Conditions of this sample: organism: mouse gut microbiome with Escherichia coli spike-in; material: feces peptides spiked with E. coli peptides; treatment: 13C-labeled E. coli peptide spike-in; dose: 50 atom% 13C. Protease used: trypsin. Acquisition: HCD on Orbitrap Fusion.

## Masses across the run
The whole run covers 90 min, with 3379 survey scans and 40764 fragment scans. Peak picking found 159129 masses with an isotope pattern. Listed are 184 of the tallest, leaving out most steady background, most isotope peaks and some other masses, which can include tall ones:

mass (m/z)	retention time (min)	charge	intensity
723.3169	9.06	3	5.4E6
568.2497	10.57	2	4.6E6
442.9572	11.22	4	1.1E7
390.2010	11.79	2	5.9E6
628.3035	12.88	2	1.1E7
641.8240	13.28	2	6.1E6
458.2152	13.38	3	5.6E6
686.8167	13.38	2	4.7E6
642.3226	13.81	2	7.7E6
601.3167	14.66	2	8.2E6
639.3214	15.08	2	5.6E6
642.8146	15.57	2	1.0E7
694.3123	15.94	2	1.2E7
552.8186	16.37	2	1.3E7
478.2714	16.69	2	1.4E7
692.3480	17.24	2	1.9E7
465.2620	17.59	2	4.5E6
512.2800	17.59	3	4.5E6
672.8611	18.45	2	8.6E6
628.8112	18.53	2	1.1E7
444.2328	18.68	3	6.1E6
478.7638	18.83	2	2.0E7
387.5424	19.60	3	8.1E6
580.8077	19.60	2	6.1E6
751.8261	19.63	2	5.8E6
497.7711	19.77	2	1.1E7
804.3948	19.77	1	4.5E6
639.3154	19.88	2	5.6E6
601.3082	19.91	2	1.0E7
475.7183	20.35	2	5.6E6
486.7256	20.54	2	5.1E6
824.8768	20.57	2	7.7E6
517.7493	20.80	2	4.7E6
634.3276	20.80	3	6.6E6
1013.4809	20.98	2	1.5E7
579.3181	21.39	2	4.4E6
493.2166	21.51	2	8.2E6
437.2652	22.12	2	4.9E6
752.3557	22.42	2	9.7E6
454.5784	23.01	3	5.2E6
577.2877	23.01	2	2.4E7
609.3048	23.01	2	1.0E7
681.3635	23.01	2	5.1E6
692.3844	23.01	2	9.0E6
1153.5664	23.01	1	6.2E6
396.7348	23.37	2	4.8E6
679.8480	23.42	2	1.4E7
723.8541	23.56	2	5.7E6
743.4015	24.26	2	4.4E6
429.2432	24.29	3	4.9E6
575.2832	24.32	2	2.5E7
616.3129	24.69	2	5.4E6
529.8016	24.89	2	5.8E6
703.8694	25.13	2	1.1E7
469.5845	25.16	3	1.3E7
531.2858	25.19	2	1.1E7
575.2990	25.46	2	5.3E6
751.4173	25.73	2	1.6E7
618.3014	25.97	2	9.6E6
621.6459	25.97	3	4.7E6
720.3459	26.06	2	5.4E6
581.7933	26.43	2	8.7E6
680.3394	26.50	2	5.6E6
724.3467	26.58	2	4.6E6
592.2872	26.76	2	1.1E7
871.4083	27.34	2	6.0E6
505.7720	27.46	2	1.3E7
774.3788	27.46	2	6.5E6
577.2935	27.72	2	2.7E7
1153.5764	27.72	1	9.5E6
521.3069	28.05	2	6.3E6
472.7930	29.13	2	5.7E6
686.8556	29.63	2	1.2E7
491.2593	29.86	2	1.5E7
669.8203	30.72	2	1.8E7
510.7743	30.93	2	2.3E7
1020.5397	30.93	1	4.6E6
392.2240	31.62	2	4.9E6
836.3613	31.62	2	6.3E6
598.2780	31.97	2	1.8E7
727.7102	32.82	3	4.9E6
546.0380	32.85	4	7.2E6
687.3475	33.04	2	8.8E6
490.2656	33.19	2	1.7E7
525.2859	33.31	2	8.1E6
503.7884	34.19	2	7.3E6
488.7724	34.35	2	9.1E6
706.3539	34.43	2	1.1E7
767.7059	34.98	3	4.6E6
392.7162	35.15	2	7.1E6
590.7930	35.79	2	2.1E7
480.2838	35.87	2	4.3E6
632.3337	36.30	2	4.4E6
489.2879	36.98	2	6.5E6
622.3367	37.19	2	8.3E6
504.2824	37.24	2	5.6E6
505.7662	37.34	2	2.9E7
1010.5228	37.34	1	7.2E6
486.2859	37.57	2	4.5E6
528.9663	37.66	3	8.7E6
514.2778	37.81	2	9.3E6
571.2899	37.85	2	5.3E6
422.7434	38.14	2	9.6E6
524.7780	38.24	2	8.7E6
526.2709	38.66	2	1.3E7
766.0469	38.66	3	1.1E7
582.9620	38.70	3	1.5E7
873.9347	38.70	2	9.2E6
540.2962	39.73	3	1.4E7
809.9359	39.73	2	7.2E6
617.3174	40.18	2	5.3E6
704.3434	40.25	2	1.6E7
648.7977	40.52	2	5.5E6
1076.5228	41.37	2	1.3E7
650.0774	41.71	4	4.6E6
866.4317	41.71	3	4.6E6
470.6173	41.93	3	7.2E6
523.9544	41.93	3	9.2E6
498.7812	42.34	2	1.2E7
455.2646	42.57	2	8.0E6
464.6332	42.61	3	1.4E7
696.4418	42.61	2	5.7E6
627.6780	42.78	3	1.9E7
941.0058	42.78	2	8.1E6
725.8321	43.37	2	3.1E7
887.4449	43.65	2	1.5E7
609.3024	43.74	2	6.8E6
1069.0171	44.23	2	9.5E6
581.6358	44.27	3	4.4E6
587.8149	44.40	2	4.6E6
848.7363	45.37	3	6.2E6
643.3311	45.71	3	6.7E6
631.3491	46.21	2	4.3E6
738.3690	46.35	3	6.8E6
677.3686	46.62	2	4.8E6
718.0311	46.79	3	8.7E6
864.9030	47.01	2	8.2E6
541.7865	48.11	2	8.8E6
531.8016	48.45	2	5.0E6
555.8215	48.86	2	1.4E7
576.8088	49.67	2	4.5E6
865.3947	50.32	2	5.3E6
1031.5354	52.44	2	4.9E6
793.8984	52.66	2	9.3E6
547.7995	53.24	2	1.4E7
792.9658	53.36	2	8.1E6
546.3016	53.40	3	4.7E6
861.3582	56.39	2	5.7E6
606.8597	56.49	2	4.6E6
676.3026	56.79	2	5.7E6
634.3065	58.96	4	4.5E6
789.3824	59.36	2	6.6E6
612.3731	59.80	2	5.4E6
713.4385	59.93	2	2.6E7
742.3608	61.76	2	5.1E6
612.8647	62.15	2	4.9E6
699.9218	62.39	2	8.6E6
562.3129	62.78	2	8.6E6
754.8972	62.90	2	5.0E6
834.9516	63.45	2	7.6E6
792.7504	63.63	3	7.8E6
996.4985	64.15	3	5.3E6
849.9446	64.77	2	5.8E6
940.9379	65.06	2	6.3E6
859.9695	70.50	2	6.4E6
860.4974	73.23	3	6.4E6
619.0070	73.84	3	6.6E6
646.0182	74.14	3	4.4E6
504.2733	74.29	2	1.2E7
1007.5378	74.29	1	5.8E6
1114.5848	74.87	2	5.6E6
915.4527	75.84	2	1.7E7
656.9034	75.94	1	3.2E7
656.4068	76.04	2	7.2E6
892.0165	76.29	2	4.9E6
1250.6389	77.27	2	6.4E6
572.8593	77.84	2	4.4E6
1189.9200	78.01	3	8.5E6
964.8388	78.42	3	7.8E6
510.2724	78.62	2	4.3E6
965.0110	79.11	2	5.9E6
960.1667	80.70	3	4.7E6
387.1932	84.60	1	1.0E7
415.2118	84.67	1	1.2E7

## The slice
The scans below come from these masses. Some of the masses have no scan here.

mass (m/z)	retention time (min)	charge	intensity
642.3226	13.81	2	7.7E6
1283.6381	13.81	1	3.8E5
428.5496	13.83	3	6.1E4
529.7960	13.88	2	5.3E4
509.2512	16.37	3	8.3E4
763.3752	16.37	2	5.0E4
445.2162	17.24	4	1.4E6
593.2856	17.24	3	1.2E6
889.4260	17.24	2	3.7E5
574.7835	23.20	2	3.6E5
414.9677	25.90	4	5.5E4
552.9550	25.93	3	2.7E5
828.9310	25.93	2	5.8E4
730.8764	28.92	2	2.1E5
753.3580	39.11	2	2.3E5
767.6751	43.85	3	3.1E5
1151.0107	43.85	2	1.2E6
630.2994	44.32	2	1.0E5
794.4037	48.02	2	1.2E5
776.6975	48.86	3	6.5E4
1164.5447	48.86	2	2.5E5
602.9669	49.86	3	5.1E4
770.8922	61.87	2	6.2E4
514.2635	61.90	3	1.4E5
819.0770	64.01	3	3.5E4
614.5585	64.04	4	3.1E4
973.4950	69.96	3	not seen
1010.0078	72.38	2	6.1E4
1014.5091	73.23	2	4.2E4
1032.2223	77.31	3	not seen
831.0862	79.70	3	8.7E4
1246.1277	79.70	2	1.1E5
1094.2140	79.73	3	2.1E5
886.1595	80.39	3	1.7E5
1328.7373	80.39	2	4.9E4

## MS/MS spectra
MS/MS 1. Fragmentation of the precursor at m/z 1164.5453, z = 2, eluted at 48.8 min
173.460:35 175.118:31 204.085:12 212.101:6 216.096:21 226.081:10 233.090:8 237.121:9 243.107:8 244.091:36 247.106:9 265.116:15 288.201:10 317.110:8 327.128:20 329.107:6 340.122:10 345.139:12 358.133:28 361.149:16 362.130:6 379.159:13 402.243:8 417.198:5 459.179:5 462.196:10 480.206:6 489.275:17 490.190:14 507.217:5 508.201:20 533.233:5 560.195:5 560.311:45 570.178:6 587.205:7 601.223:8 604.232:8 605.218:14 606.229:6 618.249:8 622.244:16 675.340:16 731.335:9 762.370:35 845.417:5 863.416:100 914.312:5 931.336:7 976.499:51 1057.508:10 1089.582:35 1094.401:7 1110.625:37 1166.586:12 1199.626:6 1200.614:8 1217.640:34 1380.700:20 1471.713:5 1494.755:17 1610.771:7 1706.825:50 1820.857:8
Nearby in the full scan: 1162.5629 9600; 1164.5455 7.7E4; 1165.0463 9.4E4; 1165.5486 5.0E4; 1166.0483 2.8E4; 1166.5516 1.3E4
ID: YTNENPDNYQLITSDASNIR, very high, 99%
Peaks accounted for: 175.12 y1, 212.10 NP internal, 216.10 TN internal, 226.08 NE-H2O internal, 237.12 a2, 244.09 NE internal, 247.11 b2-H2O, 265.12 b2, 288.20 y2, 327.13 NPD internal, 340.12 NEN-H2O internal, 345.14 TNE internal, 358.13 NEN internal, 361.15 b3-H2O, 362.13 b3-NH3, 379.16 b3, 402.24 y3, 417.20 ITSD internal, 459.18 TNEN internal, 480.21 a4, 489.28 y4, 490.19 b4-H2O, 508.20 b4, 560.31 y5, 604.23 b5-H2O, 605.22 b5-NH3, 618.25 PDNYQ internal, 622.24 b5, 675.34 y6, 731.34 PDNYQL internal, 762.37 y7, 863.42 y8, 931.34 b8-NH3, 976.50 y9, 1089.58 y10, 1094.40 b9-NH3, 1199.63 y11-H2O, 1200.61 y11-NH3, 1217.64 y11, 1380.70 y12, 1494.76 y13, 1706.83 y15, 1820.86 y16

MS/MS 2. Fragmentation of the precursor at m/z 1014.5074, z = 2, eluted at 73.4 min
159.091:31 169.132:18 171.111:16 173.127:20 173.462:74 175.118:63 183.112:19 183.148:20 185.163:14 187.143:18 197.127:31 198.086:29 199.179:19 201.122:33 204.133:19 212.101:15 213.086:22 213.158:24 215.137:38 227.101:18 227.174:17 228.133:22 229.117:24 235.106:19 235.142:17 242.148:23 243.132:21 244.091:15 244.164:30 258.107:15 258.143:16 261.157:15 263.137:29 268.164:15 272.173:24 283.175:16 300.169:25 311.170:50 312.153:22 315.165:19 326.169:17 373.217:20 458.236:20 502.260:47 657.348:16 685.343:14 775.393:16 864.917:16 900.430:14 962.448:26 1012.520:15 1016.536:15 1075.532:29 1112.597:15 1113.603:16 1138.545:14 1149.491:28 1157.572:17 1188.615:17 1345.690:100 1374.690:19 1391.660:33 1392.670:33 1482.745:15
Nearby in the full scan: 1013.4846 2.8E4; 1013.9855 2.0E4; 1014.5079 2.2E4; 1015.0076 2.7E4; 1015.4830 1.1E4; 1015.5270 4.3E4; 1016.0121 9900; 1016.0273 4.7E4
ID: LAPDQ[+0.9840]GAWIINLTGSEADR, moderate, 70%; or other, very low, 30%
Peaks accounted for: 159.09 Imm-W, 175.12 y1, 962.45 y9, 1075.53 y10, 1188.62 y11, 1374.69 y12

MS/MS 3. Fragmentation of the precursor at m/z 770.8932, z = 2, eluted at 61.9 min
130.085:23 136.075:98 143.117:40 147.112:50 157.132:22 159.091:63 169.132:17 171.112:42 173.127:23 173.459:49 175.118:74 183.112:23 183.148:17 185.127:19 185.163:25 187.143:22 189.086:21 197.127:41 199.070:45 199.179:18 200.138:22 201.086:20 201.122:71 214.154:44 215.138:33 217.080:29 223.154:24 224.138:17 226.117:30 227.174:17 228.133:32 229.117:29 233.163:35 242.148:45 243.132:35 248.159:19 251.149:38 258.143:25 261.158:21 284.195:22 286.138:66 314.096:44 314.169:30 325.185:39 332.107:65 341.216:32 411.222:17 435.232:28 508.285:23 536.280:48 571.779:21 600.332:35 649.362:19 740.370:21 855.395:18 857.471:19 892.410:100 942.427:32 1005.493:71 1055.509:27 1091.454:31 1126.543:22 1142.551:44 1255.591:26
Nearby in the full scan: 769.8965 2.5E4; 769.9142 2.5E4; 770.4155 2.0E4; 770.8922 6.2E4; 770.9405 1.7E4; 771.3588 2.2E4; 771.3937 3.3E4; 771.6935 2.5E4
ID: DGLLHISEISWDR, high, 90%
Peaks accounted for: 159.09 Imm-W, 175.12 y1, 258.14 a3, 284.20 GLL internal, 286.14 b3, 325.19 b6^2+, 508.29 a5, 536.28 b5, 571.78 y9^2+, 649.36 b6, 892.41 y7, 1005.49 y8, 1142.55 y9

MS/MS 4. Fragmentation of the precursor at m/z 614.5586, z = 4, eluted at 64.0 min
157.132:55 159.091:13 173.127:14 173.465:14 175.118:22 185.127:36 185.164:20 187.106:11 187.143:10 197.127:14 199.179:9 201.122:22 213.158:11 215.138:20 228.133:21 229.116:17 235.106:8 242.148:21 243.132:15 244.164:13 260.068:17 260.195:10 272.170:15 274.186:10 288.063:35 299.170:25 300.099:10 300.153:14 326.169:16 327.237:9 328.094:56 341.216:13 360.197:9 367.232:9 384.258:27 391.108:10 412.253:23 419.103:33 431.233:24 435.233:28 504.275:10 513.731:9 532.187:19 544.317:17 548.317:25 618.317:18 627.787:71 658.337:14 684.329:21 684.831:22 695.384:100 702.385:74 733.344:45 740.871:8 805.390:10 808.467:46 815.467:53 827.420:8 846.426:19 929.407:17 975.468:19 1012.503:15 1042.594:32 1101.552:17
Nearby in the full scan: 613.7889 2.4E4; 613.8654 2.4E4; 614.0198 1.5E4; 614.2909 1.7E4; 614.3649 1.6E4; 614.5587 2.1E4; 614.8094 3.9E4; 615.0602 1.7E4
ID: YRLDHEDPIDILEIDNTEVR, very high, 99%
Peaks accounted for: 175.12 y1, 229.12 b5^3+, 274.19 y2, 326.17 DPI internal, 504.28 y4, 513.73 b8^2+, 618.32 y5, 627.79 b10^2+, 684.33 b11^2+, 684.83 b11^2+ 13C, 733.34 y6, 740.87 b12^2+, 805.39 b13^2+, 846.43 y7, 929.41 b7, 975.47 y8

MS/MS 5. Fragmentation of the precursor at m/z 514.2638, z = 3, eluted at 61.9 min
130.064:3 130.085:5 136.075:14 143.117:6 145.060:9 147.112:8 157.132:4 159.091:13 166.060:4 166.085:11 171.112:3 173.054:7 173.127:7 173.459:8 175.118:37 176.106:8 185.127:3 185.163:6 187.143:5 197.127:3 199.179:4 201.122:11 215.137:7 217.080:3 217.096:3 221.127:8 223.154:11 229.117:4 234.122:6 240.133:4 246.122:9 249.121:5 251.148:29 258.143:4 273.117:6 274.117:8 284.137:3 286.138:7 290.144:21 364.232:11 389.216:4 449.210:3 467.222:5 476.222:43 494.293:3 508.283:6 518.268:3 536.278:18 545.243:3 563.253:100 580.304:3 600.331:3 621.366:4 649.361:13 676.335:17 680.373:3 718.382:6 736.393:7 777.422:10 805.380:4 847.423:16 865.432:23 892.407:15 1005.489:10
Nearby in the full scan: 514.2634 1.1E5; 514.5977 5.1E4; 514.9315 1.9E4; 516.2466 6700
Same neutral mass as scan 3, in a different charge state and at about the same time. Recurring here: scan 3's b3, b5, b6, y1, y7 and y8.
ID: DGLLHISEISWDR, very high, 99%
Peaks accounted for: 143.12 GL-CO internal, 145.06 a2, 159.09 Imm-W, 171.11 GL internal, 173.05 b2, 173.13 IS-CO internal, 175.12 y1, 201.12 IS internal, 217.08 SE internal, 223.15 LH-CO internal, 246.12 SW-CO internal, 251.15 LH internal, 258.14 a3, 273.12 y2-NH3, 274.12 SW internal, 286.14 b3, 290.14 y2, 364.23 LLH internal, 467.22 HISE internal, 476.22 y3, 508.28 a5, 518.27 b5-H2O, 536.28 b5, 545.24 y4-H2O, 563.25 y4, 621.37 a6, 649.36 b6, 676.34 y5, 718.38 b7-H2O, 736.39 b7, 805.38 y6, 847.42 b8-H2O, 865.43 b8, 892.41 y7, 1005.49 y8

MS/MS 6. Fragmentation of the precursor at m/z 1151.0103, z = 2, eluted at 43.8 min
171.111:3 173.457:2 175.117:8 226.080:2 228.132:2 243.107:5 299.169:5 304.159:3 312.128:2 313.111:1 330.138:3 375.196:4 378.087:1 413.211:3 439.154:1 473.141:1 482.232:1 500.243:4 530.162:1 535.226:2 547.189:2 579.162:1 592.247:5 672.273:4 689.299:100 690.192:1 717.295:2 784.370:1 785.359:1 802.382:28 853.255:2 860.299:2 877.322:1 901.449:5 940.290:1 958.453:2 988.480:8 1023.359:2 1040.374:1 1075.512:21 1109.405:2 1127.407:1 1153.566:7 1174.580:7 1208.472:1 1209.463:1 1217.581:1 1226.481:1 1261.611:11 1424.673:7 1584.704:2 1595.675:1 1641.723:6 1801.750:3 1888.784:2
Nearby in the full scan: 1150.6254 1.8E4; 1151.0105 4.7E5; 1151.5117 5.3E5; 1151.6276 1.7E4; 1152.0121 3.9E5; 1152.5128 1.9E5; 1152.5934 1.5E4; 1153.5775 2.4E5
ID: AVQNSC[+57.0215]GC[+57.0215]YSVSSVLPGC[+57.0215]AER, very high, 99%
Peaks accounted for: 171.11 b2, 175.12 y1, 228.13 VQ internal, 243.11 QN internal, 299.17 b3, 304.16 y2, 312.13 QNS-H2O internal, 330.14 QNS internal, 375.20 y3, 378.09 C[+57.0215]GC[+57.0215] internal, 413.21 b4, 482.23 b5-H2O, 500.24 b5, 535.23 y4, 592.25 y5, 672.27 y6-NH3, 689.30 y6, 717.30 b7, 784.37 y7-H2O, 785.36 y7-NH3, 802.38 y7, 860.30 b8-NH3, 877.32 b8, 901.45 y8, 988.48 y9, 1023.36 b9-NH3, 1075.51 y10, 1109.41 b10-H2O, 1127.41 b10, 1174.58 y11, 1208.47 b11-H2O, 1209.46 b11-NH3, 1226.48 b11, 1261.61 y12, 1424.67 y13, 1584.70 y14, 1595.68 b15-NH3, 1641.72 y15, 1801.75 y16, 1888.78 y17

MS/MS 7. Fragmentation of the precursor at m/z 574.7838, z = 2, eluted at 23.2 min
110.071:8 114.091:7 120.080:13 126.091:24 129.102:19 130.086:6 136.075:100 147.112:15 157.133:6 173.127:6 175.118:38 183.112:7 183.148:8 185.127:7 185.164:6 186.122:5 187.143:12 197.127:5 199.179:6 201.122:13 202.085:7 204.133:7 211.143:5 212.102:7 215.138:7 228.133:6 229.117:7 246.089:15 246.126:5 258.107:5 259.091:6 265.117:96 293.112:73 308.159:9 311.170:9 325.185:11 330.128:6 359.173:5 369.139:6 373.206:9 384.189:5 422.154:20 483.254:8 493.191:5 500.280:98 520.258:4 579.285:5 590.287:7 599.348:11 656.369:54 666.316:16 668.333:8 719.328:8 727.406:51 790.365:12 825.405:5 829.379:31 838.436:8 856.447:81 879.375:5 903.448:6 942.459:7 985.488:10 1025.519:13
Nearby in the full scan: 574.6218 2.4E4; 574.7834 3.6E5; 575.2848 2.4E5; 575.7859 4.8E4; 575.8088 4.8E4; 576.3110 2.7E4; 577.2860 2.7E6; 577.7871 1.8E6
ID: YEEAGVPIDR, very high, 99%
Peaks accounted for: 136.08 Imm-Y, 175.12 y1, 183.15 PI-CO internal, 197.13 VP internal, 201.12 ID-CO internal, 211.14 PI internal, 228.13 AGV internal, 229.12 ID internal, 258.11 EAG internal, 259.09 EE internal, 265.12 a2, 293.11 b2, 325.19 AGVP internal, 330.13 EEA internal, 422.15 b3, 483.25 y4-NH3, 493.19 b4, 500.28 y4, 599.35 y5, 656.37 y6, 727.41 y7, 838.44 y8-H2O, 856.45 y8, 985.49 y9

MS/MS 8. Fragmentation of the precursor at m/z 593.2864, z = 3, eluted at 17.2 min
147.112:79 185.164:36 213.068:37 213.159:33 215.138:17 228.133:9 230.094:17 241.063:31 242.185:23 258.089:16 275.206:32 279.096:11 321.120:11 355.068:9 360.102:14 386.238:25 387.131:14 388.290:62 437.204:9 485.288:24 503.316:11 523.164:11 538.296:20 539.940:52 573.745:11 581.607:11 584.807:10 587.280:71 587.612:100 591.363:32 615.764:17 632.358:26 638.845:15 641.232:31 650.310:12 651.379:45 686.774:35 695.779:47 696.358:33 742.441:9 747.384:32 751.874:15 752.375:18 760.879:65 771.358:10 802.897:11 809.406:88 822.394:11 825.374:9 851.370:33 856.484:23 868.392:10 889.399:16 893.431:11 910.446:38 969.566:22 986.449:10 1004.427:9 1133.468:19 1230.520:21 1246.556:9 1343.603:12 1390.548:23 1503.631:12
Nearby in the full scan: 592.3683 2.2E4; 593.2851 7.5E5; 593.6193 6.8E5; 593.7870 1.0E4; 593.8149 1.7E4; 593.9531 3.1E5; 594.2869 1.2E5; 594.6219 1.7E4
ID: C[+57.0215]PEDRPIYDEDLKK, very high, 99%
Peaks accounted for: 147.11 y1, 230.09 a2, 242.19 LK internal, 258.09 b2, 275.21 y2, 279.10 YD internal, 321.12 b5-NH3^2+, 360.10 DED internal, 387.13 b3, 388.29 y3, 503.32 y4, 523.16 YDED internal, 539.94 y13^3+, 573.75 b9^2+, 587.28 p-H2O^3+, 587.61 p-NH3^3+, 632.36 y5, 638.85 y10^2+, 641.23 b5-NH3, 686.77 b11-H2O^2+, 695.78 b11^2+, 696.36 y11^2+, 747.38 y6, 751.87 y12-H2O^2+, 752.38 y12-H2O^2+ 13C, 760.88 y12^2+, 809.41 y13^2+, 851.37 b7-NH3, 868.39 b7, 910.45 y7, 1390.55 b11, 1503.63 b12

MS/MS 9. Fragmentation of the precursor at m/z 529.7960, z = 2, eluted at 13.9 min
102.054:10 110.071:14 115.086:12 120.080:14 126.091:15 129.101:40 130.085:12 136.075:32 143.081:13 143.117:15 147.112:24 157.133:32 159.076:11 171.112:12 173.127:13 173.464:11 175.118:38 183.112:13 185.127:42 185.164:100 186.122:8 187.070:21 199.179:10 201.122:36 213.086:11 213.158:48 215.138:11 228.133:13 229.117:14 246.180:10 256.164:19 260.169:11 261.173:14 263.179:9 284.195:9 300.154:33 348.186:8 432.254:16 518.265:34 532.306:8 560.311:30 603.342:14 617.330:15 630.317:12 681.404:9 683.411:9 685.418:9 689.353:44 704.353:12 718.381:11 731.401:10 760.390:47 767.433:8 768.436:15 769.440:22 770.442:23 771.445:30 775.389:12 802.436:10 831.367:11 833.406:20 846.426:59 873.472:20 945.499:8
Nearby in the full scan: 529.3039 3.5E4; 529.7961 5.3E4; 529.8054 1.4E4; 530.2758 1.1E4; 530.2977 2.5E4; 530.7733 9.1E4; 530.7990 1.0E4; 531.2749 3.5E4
ID: LVAASNIQDK, very high, 99%
Peaks accounted for: 129.10 y1-H2O, 130.09 y1-NH3, 147.11 y1, 185.16 a2, 213.16 b2, 284.20 b3, 704.35 y6, 775.39 y7, 846.43 y8, 945.50 y9

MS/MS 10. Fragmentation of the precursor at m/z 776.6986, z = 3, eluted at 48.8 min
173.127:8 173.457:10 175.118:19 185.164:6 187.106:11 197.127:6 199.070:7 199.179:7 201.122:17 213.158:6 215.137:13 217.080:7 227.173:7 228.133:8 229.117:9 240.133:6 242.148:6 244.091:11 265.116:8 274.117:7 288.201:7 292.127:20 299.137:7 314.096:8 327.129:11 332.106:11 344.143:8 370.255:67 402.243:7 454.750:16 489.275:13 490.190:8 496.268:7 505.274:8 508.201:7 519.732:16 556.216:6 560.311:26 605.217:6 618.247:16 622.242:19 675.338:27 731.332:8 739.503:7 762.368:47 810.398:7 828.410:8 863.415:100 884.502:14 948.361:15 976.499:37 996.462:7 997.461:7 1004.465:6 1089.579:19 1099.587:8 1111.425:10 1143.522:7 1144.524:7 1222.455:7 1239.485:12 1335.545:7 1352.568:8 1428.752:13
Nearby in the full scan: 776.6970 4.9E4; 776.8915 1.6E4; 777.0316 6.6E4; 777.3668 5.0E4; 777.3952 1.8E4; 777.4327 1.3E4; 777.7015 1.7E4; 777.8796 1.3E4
Same neutral mass as scan 1, at another charge and at about the same time. Recurring here: scan 1's y3, y4, y5, y6, y7, y8, y9 and y10.
ID: YTNENPDNYQLITSDASNIR, very high, 99%
Peaks accounted for: 175.12 y1, 197.13 IT-H2O internal, 199.18 LI-CO internal, 215.14 IT internal, 227.17 LI internal, 228.13 NI internal, 242.15 QL internal, 244.09 NE internal, 265.12 b2, 288.20 y2, 292.13 YQ internal, 327.13 NPD internal, 402.24 y3, 489.28 y4, 490.19 b4-H2O, 508.20 b4, 560.31 y5, 605.22 b5-NH3, 618.25 PDNYQ internal, 622.24 b5, 675.34 y6, 731.33 PDNYQL internal, 762.37 y7, 863.42 y8, 948.36 b8, 976.50 y9, 1089.58 y10, 1111.43 b9, 1222.46 b10-NH3, 1239.49 b10, 1335.55 b11-NH3, 1352.57 b11

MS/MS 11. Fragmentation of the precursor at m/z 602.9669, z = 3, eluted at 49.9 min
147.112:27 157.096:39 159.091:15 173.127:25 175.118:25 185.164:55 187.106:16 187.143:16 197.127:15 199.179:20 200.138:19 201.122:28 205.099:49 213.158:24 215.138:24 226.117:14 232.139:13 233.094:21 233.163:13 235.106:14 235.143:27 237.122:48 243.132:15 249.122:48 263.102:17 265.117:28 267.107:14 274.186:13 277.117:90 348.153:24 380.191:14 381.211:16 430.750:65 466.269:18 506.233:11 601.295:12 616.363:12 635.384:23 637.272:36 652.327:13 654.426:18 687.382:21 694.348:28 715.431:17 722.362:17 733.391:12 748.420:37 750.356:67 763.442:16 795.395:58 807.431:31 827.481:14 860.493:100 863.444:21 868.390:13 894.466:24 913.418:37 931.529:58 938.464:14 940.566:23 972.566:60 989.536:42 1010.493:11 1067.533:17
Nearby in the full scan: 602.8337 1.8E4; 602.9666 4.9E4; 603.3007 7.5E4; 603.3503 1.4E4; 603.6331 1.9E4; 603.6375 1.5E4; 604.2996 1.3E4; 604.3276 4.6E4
ID: RGEYMLYVGNSGVSFK, high, 90%
Peaks accounted for: 147.11 y1, 381.21 y3, 506.23 b4, 637.27 b5, 722.36 a6, 750.36 b6, 795.40 y8, 894.47 y9, 913.42 b7

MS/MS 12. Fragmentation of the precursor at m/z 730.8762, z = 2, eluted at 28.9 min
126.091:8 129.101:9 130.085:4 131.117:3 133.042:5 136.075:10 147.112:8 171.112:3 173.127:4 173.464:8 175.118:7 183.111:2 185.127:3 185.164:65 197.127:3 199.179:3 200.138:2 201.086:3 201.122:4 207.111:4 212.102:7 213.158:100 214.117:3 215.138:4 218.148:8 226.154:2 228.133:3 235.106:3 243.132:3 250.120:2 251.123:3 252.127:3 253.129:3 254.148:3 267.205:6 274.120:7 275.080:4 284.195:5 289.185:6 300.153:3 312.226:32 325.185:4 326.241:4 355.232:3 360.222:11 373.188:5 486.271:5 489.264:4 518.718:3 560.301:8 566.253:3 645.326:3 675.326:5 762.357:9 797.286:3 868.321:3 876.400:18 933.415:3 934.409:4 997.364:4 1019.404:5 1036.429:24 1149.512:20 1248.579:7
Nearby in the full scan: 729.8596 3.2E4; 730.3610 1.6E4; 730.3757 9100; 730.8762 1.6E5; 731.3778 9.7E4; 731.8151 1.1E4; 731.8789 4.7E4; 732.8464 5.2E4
ID: VLVLC[+57.0215]NSDAEAAAK, very high, 99%
Peaks accounted for: 129.10 y1-H2O, 130.09 y1-NH3, 133.04 Imm-C(cam), 147.11 y1, 185.16 a2, 200.14 y2-H2O, 201.09 AE internal, 201.12 y2-NH3, 213.16 b2, 214.12 AAA internal, 218.15 y2, 274.12 LC[+57.0215] internal, 275.08 C[+57.0215]N internal, 289.19 y3, 312.23 b3, 326.24 LVL internal, 360.22 y4, 373.19 VLC[+57.0215] internal, 486.27 LVLC[+57.0215] internal, 489.26 y5, 518.72 y10^2+, 560.30 y6, 566.25 y11-H2O^2+, 675.33 y7, 762.36 y8, 876.40 y9, 1019.40 y10-NH3, 1036.43 y10, 1149.51 y11, 1248.58 y12

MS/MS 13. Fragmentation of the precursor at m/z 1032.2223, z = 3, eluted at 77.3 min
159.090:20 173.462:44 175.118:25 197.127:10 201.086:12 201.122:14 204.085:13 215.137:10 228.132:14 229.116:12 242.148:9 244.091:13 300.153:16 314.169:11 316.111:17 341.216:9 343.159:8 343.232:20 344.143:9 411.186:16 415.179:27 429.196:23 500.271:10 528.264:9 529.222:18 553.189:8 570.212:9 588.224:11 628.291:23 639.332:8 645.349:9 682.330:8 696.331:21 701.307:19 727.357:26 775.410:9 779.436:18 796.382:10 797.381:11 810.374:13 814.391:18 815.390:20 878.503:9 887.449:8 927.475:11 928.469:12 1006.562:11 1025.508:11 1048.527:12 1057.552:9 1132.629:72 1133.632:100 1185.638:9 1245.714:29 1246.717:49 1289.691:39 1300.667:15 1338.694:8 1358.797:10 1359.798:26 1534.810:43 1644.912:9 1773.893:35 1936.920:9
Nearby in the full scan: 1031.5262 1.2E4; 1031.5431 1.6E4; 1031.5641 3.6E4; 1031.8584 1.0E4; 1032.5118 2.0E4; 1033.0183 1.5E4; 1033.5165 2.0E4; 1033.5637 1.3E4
ID: no peptide assigned

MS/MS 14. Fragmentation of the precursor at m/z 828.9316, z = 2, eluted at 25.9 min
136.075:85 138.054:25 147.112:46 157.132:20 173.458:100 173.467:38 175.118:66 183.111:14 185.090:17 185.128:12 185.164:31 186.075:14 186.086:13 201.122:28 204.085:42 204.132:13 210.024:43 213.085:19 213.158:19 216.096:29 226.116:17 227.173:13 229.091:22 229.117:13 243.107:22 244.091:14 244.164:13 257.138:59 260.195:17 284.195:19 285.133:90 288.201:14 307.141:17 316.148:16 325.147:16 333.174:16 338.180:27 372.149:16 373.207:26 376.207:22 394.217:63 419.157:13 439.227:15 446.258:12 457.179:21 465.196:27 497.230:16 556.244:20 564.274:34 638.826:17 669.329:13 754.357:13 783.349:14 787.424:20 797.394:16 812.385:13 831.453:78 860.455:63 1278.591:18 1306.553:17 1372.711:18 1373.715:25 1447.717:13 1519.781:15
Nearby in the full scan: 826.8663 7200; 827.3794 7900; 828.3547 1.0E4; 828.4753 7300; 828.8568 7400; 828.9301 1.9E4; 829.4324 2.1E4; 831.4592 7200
ID: HFGDVLQPAKPEYR, very high, 99%
Peaks accounted for: 136.08 Imm-Y, 175.12 y1, 257.14 a2, 285.13 b2, 338.18 y2, 457.18 b4, 556.24 b5, 564.27 y4, 669.33 b6, 797.39 b7, 860.46 y7, 1372.71 y12, 1373.72 y12 13C, 1519.78 y13

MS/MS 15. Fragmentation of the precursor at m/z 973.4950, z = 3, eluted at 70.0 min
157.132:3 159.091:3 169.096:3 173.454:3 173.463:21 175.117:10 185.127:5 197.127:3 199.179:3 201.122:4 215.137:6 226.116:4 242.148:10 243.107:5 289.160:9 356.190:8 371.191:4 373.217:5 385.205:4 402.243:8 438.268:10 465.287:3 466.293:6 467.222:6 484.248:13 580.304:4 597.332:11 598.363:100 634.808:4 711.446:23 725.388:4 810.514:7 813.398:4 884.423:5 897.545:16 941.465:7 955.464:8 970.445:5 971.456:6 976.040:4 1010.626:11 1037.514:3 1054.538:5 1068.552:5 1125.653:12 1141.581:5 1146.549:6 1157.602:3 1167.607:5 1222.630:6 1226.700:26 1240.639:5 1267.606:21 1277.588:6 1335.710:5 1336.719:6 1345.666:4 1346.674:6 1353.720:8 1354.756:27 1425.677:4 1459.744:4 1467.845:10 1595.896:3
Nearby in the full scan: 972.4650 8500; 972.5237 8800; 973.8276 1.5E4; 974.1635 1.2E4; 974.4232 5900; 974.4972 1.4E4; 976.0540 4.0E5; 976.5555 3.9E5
ID: LIDEDQVAAIVGPATSAPSISTYQAASDK, high, 90%
Peaks accounted for: 199.18 a2, 813.40 b7, 884.42 b8, 955.46 b9, 970.45 y9, 1068.55 b10, 1167.61 b11, 1267.61 y12, 1346.67 y27^2+, 1425.68 y14

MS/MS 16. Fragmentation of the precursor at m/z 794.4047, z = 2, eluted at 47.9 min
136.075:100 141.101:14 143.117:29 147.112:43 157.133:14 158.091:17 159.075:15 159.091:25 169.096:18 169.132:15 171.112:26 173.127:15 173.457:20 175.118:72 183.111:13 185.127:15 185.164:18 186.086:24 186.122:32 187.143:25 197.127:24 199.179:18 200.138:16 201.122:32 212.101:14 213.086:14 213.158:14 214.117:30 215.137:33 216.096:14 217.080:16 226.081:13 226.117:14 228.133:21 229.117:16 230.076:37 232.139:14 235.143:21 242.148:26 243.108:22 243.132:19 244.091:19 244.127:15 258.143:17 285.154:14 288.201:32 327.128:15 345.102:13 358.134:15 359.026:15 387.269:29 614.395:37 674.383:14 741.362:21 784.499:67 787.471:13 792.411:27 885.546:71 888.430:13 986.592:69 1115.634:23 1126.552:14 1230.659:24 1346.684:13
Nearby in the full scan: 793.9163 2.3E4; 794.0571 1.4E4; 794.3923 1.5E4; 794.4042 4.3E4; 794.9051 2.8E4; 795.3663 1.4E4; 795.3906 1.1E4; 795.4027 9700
ID: GANDDETTGINIVLR, very high, 99%
Peaks accounted for: 158.09 y1-NH3, 175.12 y1, 226.08 b3-NH3, 243.11 b3, 285.15 GIN internal, 288.20 y2, 345.10 NDD internal, 358.13 b4, 387.27 y3, 614.40 y5, 784.50 y7, 885.55 y8, 986.59 y9, 1115.63 y10, 1230.66 y11

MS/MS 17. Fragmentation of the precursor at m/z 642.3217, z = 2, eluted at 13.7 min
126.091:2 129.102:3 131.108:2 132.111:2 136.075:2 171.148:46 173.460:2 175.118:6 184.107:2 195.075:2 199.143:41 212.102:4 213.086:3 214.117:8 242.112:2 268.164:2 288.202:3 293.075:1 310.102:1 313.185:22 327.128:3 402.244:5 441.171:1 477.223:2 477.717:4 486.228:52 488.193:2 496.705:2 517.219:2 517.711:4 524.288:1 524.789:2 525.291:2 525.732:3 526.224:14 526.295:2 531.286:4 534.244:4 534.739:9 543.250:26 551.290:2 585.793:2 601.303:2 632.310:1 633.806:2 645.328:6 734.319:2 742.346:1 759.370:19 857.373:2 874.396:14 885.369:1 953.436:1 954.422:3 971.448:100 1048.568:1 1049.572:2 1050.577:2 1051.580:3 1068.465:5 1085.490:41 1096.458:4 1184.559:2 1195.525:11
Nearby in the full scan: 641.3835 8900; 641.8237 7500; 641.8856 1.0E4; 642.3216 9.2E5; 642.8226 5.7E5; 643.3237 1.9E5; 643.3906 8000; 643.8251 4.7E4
ID: VVNPDNNENLR, very high, 99%
Peaks accounted for: 171.15 a2, 175.12 y1, 184.11 NP-CO internal, 199.14 b2, 212.10 NP internal, 213.09 PD internal, 214.12 VN internal, 288.20 y2, 313.19 b3, 327.13 NPD internal, 402.24 y3, 441.17 NPDN internal, 477.22 y8-H2O^2+, 477.72 y8-NH3^2+, 486.23 y8^2+, 531.29 y4, 534.24 y9-H2O^2+, 534.74 y9-NH3^2+, 543.25 y9^2+, 633.81 p-NH3^2+, 645.33 y5, 742.35 y6-NH3, 759.37 y6, 857.37 y7-NH3, 874.40 y7, 953.44 y8-H2O, 954.42 y8-NH3, 971.45 y8, 1068.47 y9-NH3, 1085.49 y9, 1184.56 y10

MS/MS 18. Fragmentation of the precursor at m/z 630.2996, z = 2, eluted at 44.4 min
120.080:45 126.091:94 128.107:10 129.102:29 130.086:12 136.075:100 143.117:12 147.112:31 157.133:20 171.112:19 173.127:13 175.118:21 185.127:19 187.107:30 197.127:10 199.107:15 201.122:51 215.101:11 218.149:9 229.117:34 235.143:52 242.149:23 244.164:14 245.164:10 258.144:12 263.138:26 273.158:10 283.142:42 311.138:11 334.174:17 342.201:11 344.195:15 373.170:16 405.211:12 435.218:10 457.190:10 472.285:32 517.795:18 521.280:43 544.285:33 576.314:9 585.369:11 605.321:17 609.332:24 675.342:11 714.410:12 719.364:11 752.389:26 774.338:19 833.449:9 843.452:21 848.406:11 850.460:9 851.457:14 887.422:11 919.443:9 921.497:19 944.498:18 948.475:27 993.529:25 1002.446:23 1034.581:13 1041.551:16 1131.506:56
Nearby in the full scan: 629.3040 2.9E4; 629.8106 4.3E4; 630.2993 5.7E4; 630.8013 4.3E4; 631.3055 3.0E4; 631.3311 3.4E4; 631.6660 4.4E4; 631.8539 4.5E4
ID: SGLDLDDPNWK, high, 90%
Peaks accounted for: 129.10 y1-H2O, 130.09 y1-NH3, 147.11 y1, 258.14 b3, 373.17 b4, 544.29 y4, 774.34 y6, 887.42 y7, 1002.45 y8

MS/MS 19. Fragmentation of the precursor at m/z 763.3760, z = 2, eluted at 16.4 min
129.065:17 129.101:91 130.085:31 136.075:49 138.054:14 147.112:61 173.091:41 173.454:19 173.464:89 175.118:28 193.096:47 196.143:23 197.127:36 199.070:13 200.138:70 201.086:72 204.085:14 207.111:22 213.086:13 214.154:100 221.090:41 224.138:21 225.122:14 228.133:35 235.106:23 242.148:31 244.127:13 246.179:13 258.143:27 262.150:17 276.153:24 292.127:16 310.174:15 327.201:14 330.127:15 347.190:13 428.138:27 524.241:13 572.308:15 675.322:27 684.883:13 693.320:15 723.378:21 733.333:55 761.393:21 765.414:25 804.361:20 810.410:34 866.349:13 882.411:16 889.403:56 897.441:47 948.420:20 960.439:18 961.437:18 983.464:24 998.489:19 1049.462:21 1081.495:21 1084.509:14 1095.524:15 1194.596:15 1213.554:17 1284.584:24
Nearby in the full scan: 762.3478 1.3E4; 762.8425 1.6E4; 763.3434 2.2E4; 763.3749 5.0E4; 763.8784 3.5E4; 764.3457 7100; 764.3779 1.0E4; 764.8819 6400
ID: QIAETTSEFDKEK, very high, 99%
Peaks accounted for: 129.10 y1-H2O, 130.09 y1-NH3, 147.11 y1, 214.15 a2, 224.14 b2-H2O, 225.12 b2-NH3, 242.15 b2, 258.14 y2-H2O, 276.15 y2, 882.41 y7, 983.46 y8, 1084.51 y9, 1213.55 y10, 1284.58 y11

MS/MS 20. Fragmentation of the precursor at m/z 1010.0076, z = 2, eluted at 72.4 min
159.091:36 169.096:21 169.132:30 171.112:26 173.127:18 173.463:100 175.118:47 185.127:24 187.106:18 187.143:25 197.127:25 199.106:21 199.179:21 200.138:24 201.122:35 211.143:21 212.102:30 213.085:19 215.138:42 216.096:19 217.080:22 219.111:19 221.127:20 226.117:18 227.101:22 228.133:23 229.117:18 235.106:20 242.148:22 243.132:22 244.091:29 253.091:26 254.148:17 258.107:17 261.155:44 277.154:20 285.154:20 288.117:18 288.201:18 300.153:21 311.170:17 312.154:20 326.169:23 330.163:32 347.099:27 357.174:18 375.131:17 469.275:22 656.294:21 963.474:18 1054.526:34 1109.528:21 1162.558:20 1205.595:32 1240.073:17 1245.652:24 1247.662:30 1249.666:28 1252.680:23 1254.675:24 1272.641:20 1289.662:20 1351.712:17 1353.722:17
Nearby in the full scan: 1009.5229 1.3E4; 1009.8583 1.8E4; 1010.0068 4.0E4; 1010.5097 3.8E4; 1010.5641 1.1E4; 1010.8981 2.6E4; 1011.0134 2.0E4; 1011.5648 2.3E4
ID: ITDAFAQEDANIENLINK, low, 60%; or other, low, 40%
Peaks accounted for: 187.14 a2, 197.13 b2-H2O, 215.14 b2, 261.16 y2, 312.15 b3-H2O, 330.16 b3, 1272.64 y11

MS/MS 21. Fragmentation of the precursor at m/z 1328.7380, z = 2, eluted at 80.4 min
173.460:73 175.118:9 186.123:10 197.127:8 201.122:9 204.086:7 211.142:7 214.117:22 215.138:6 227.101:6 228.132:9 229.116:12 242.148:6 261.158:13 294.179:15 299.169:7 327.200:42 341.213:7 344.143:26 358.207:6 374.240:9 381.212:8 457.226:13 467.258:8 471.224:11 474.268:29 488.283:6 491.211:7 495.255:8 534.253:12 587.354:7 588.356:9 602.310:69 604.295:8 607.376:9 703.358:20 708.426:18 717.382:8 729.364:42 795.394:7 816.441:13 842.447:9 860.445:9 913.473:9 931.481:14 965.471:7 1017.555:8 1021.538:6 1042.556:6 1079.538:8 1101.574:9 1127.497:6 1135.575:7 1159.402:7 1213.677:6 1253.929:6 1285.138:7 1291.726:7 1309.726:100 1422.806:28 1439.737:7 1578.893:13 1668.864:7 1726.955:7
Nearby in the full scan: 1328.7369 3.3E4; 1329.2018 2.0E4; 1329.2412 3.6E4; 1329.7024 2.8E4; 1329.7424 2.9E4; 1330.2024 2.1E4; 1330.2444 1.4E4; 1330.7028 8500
ID: NVIFLSADAFGVLPPVSILTPEQTK, very high, 99%
Peaks accounted for: 186.12 a2, 197.13 PV internal, 201.12 LS internal, 211.14 LP internal, 214.12 b2, 215.14 LT internal, 227.10 PE internal, 261.16 IF internal, 294.18 PPV internal, 327.20 b3, 358.21 y3-H2O, 374.24 IFL internal, 381.21 PPVS internal, 474.27 b4, 587.35 b5, 602.31 y5, 607.38 PPVSIL internal, 703.36 y6, 816.44 y7, 860.45 b8, 913.47 b9-H2O, 931.48 b9, 1135.58 b11, 1291.73 y12-H2O, 1309.73 y12, 1422.81 y13, 1578.89 y15

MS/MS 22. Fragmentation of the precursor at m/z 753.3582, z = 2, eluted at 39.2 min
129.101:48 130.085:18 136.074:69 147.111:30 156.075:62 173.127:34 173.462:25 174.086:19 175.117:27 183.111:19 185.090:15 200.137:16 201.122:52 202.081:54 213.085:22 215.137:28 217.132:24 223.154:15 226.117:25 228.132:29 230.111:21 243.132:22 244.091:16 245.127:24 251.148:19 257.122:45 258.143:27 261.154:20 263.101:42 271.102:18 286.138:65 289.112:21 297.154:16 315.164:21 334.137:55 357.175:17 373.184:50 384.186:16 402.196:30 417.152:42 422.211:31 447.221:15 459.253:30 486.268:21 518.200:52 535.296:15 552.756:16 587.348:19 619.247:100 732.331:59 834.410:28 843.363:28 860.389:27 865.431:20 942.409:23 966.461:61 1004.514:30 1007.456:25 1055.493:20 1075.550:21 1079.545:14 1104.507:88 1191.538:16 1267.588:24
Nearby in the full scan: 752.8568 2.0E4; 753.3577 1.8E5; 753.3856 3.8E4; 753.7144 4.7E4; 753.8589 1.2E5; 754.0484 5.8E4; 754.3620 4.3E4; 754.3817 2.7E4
ID: ISNSPFQITTC[+57.0215]TH, very high, 99%
Peaks accounted for: 156.08 y1, 173.13 a2, 183.11 b2-H2O, 201.12 b2, 257.12 y2, 271.10 SNS-H2O internal, 289.11 SNS internal, 297.15 b3-H2O, 315.16 b3, 373.18 PFQ internal, 384.19 b4-H2O, 402.20 b4, 417.15 y3, 486.27 PFQI internal, 518.20 y4, 552.76 y9^2+, 619.25 y5, 732.33 y6, 843.36 y7-NH3, 860.39 y7, 1007.46 y8, 1104.51 y9, 1191.54 y10

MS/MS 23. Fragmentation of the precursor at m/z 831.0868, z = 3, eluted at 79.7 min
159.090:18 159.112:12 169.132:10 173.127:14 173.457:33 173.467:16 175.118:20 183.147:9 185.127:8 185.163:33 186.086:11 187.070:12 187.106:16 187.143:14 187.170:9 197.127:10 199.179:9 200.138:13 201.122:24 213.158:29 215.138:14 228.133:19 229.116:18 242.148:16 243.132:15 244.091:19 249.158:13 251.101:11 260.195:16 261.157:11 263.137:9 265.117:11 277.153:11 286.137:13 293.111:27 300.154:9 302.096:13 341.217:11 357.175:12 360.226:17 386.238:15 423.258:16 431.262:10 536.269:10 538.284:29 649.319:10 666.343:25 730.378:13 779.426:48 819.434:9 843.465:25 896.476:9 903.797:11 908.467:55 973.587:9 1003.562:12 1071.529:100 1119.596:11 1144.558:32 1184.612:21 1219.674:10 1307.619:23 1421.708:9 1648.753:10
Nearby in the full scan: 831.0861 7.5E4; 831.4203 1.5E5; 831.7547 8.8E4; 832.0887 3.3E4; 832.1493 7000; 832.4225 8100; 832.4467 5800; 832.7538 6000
ID: VLFAGQNIGEDYLYELQDYLK, very high, 99%
Peaks accounted for: 185.16 a2, 186.09 GQ internal, 187.07 GE internal, 200.14 NI-CO internal, 213.16 b2, 215.14 EL-CO internal, 228.13 NI internal, 242.15 LQ internal, 243.13 EL internal, 244.09 QD internal, 249.16 YL-CO internal, 260.20 y2, 261.16 LF internal, 265.12 YE-CO internal, 277.15 YL internal, 293.11 YE internal, 300.15 IGE internal, 302.10 GED internal, 357.18 LQD internal, 360.23 b3, 423.26 y3, 431.26 b4, 536.27 y8^2+, 538.28 y4, 649.32 y5-NH3, 666.34 y5, 730.38 b7, 779.43 y6, 843.47 b8, 908.47 y7, 1071.53 y8, 1144.56 b11, 1184.61 y9, 1307.62 b12, 1648.75 y13

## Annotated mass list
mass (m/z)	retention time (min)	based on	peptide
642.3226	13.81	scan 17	VVNPDNNENLR
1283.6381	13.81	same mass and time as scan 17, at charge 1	VVNPDNNENLR
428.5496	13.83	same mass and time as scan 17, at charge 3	VVNPDNNENLR
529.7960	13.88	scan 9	LVAASNIQDK
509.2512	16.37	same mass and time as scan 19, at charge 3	QIAETTSEFDKEK
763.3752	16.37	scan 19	QIAETTSEFDKEK
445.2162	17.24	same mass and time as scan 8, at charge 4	C[+57.0215]PEDRPIYDEDLKK
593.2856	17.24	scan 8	C[+57.0215]PEDRPIYDEDLKK
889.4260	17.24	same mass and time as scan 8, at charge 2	C[+57.0215]PEDRPIYDEDLKK
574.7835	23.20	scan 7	YEEAGVPIDR
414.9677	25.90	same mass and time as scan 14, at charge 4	HFGDVLQPAKPEYR
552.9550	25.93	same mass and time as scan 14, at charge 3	HFGDVLQPAKPEYR
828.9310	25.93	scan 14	HFGDVLQPAKPEYR
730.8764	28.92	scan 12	VLVLC[+57.0215]NSDAEAAAK
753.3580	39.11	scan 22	ISNSPFQITTC[+57.0215]TH
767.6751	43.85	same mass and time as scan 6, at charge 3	AVQNSC[+57.0215]GC[+57.0215]YSVSSVLPGC[+57.0215]AER
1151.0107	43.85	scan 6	AVQNSC[+57.0215]GC[+57.0215]YSVSSVLPGC[+57.0215]AER
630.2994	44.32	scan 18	SGLDLDDPNWK
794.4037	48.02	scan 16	GANDDETTGINIVLR
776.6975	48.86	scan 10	YTNENPDNYQLITSDASNIR
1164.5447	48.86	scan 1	YTNENPDNYQLITSDASNIR
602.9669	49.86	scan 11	RGEYMLYVGNSGVSFK
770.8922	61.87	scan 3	DGLLHISEISWDR
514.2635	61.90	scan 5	DGLLHISEISWDR
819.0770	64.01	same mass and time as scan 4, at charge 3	YRLDHEDPIDILEIDNTEVR
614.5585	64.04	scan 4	YRLDHEDPIDILEIDNTEVR
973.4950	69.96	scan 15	LIDEDQVAAIVGPATSAPSISTYQAASDK
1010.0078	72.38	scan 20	ITDAFAQEDANIENLINK (uncertain)
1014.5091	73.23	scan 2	LAPDQ[+0.9840]GAWIINLTGSEADR (uncertain)
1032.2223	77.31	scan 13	no label
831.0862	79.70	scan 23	VLFAGQNIGEDYLYELQDYLK
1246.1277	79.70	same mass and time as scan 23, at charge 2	VLFAGQNIGEDYLYELQDYLK
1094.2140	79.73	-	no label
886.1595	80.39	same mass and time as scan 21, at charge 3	NVIFLSADAFGVLPPVSILTPEQTK
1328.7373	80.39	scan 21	NVIFLSADAFGVLPPVSILTPEQTK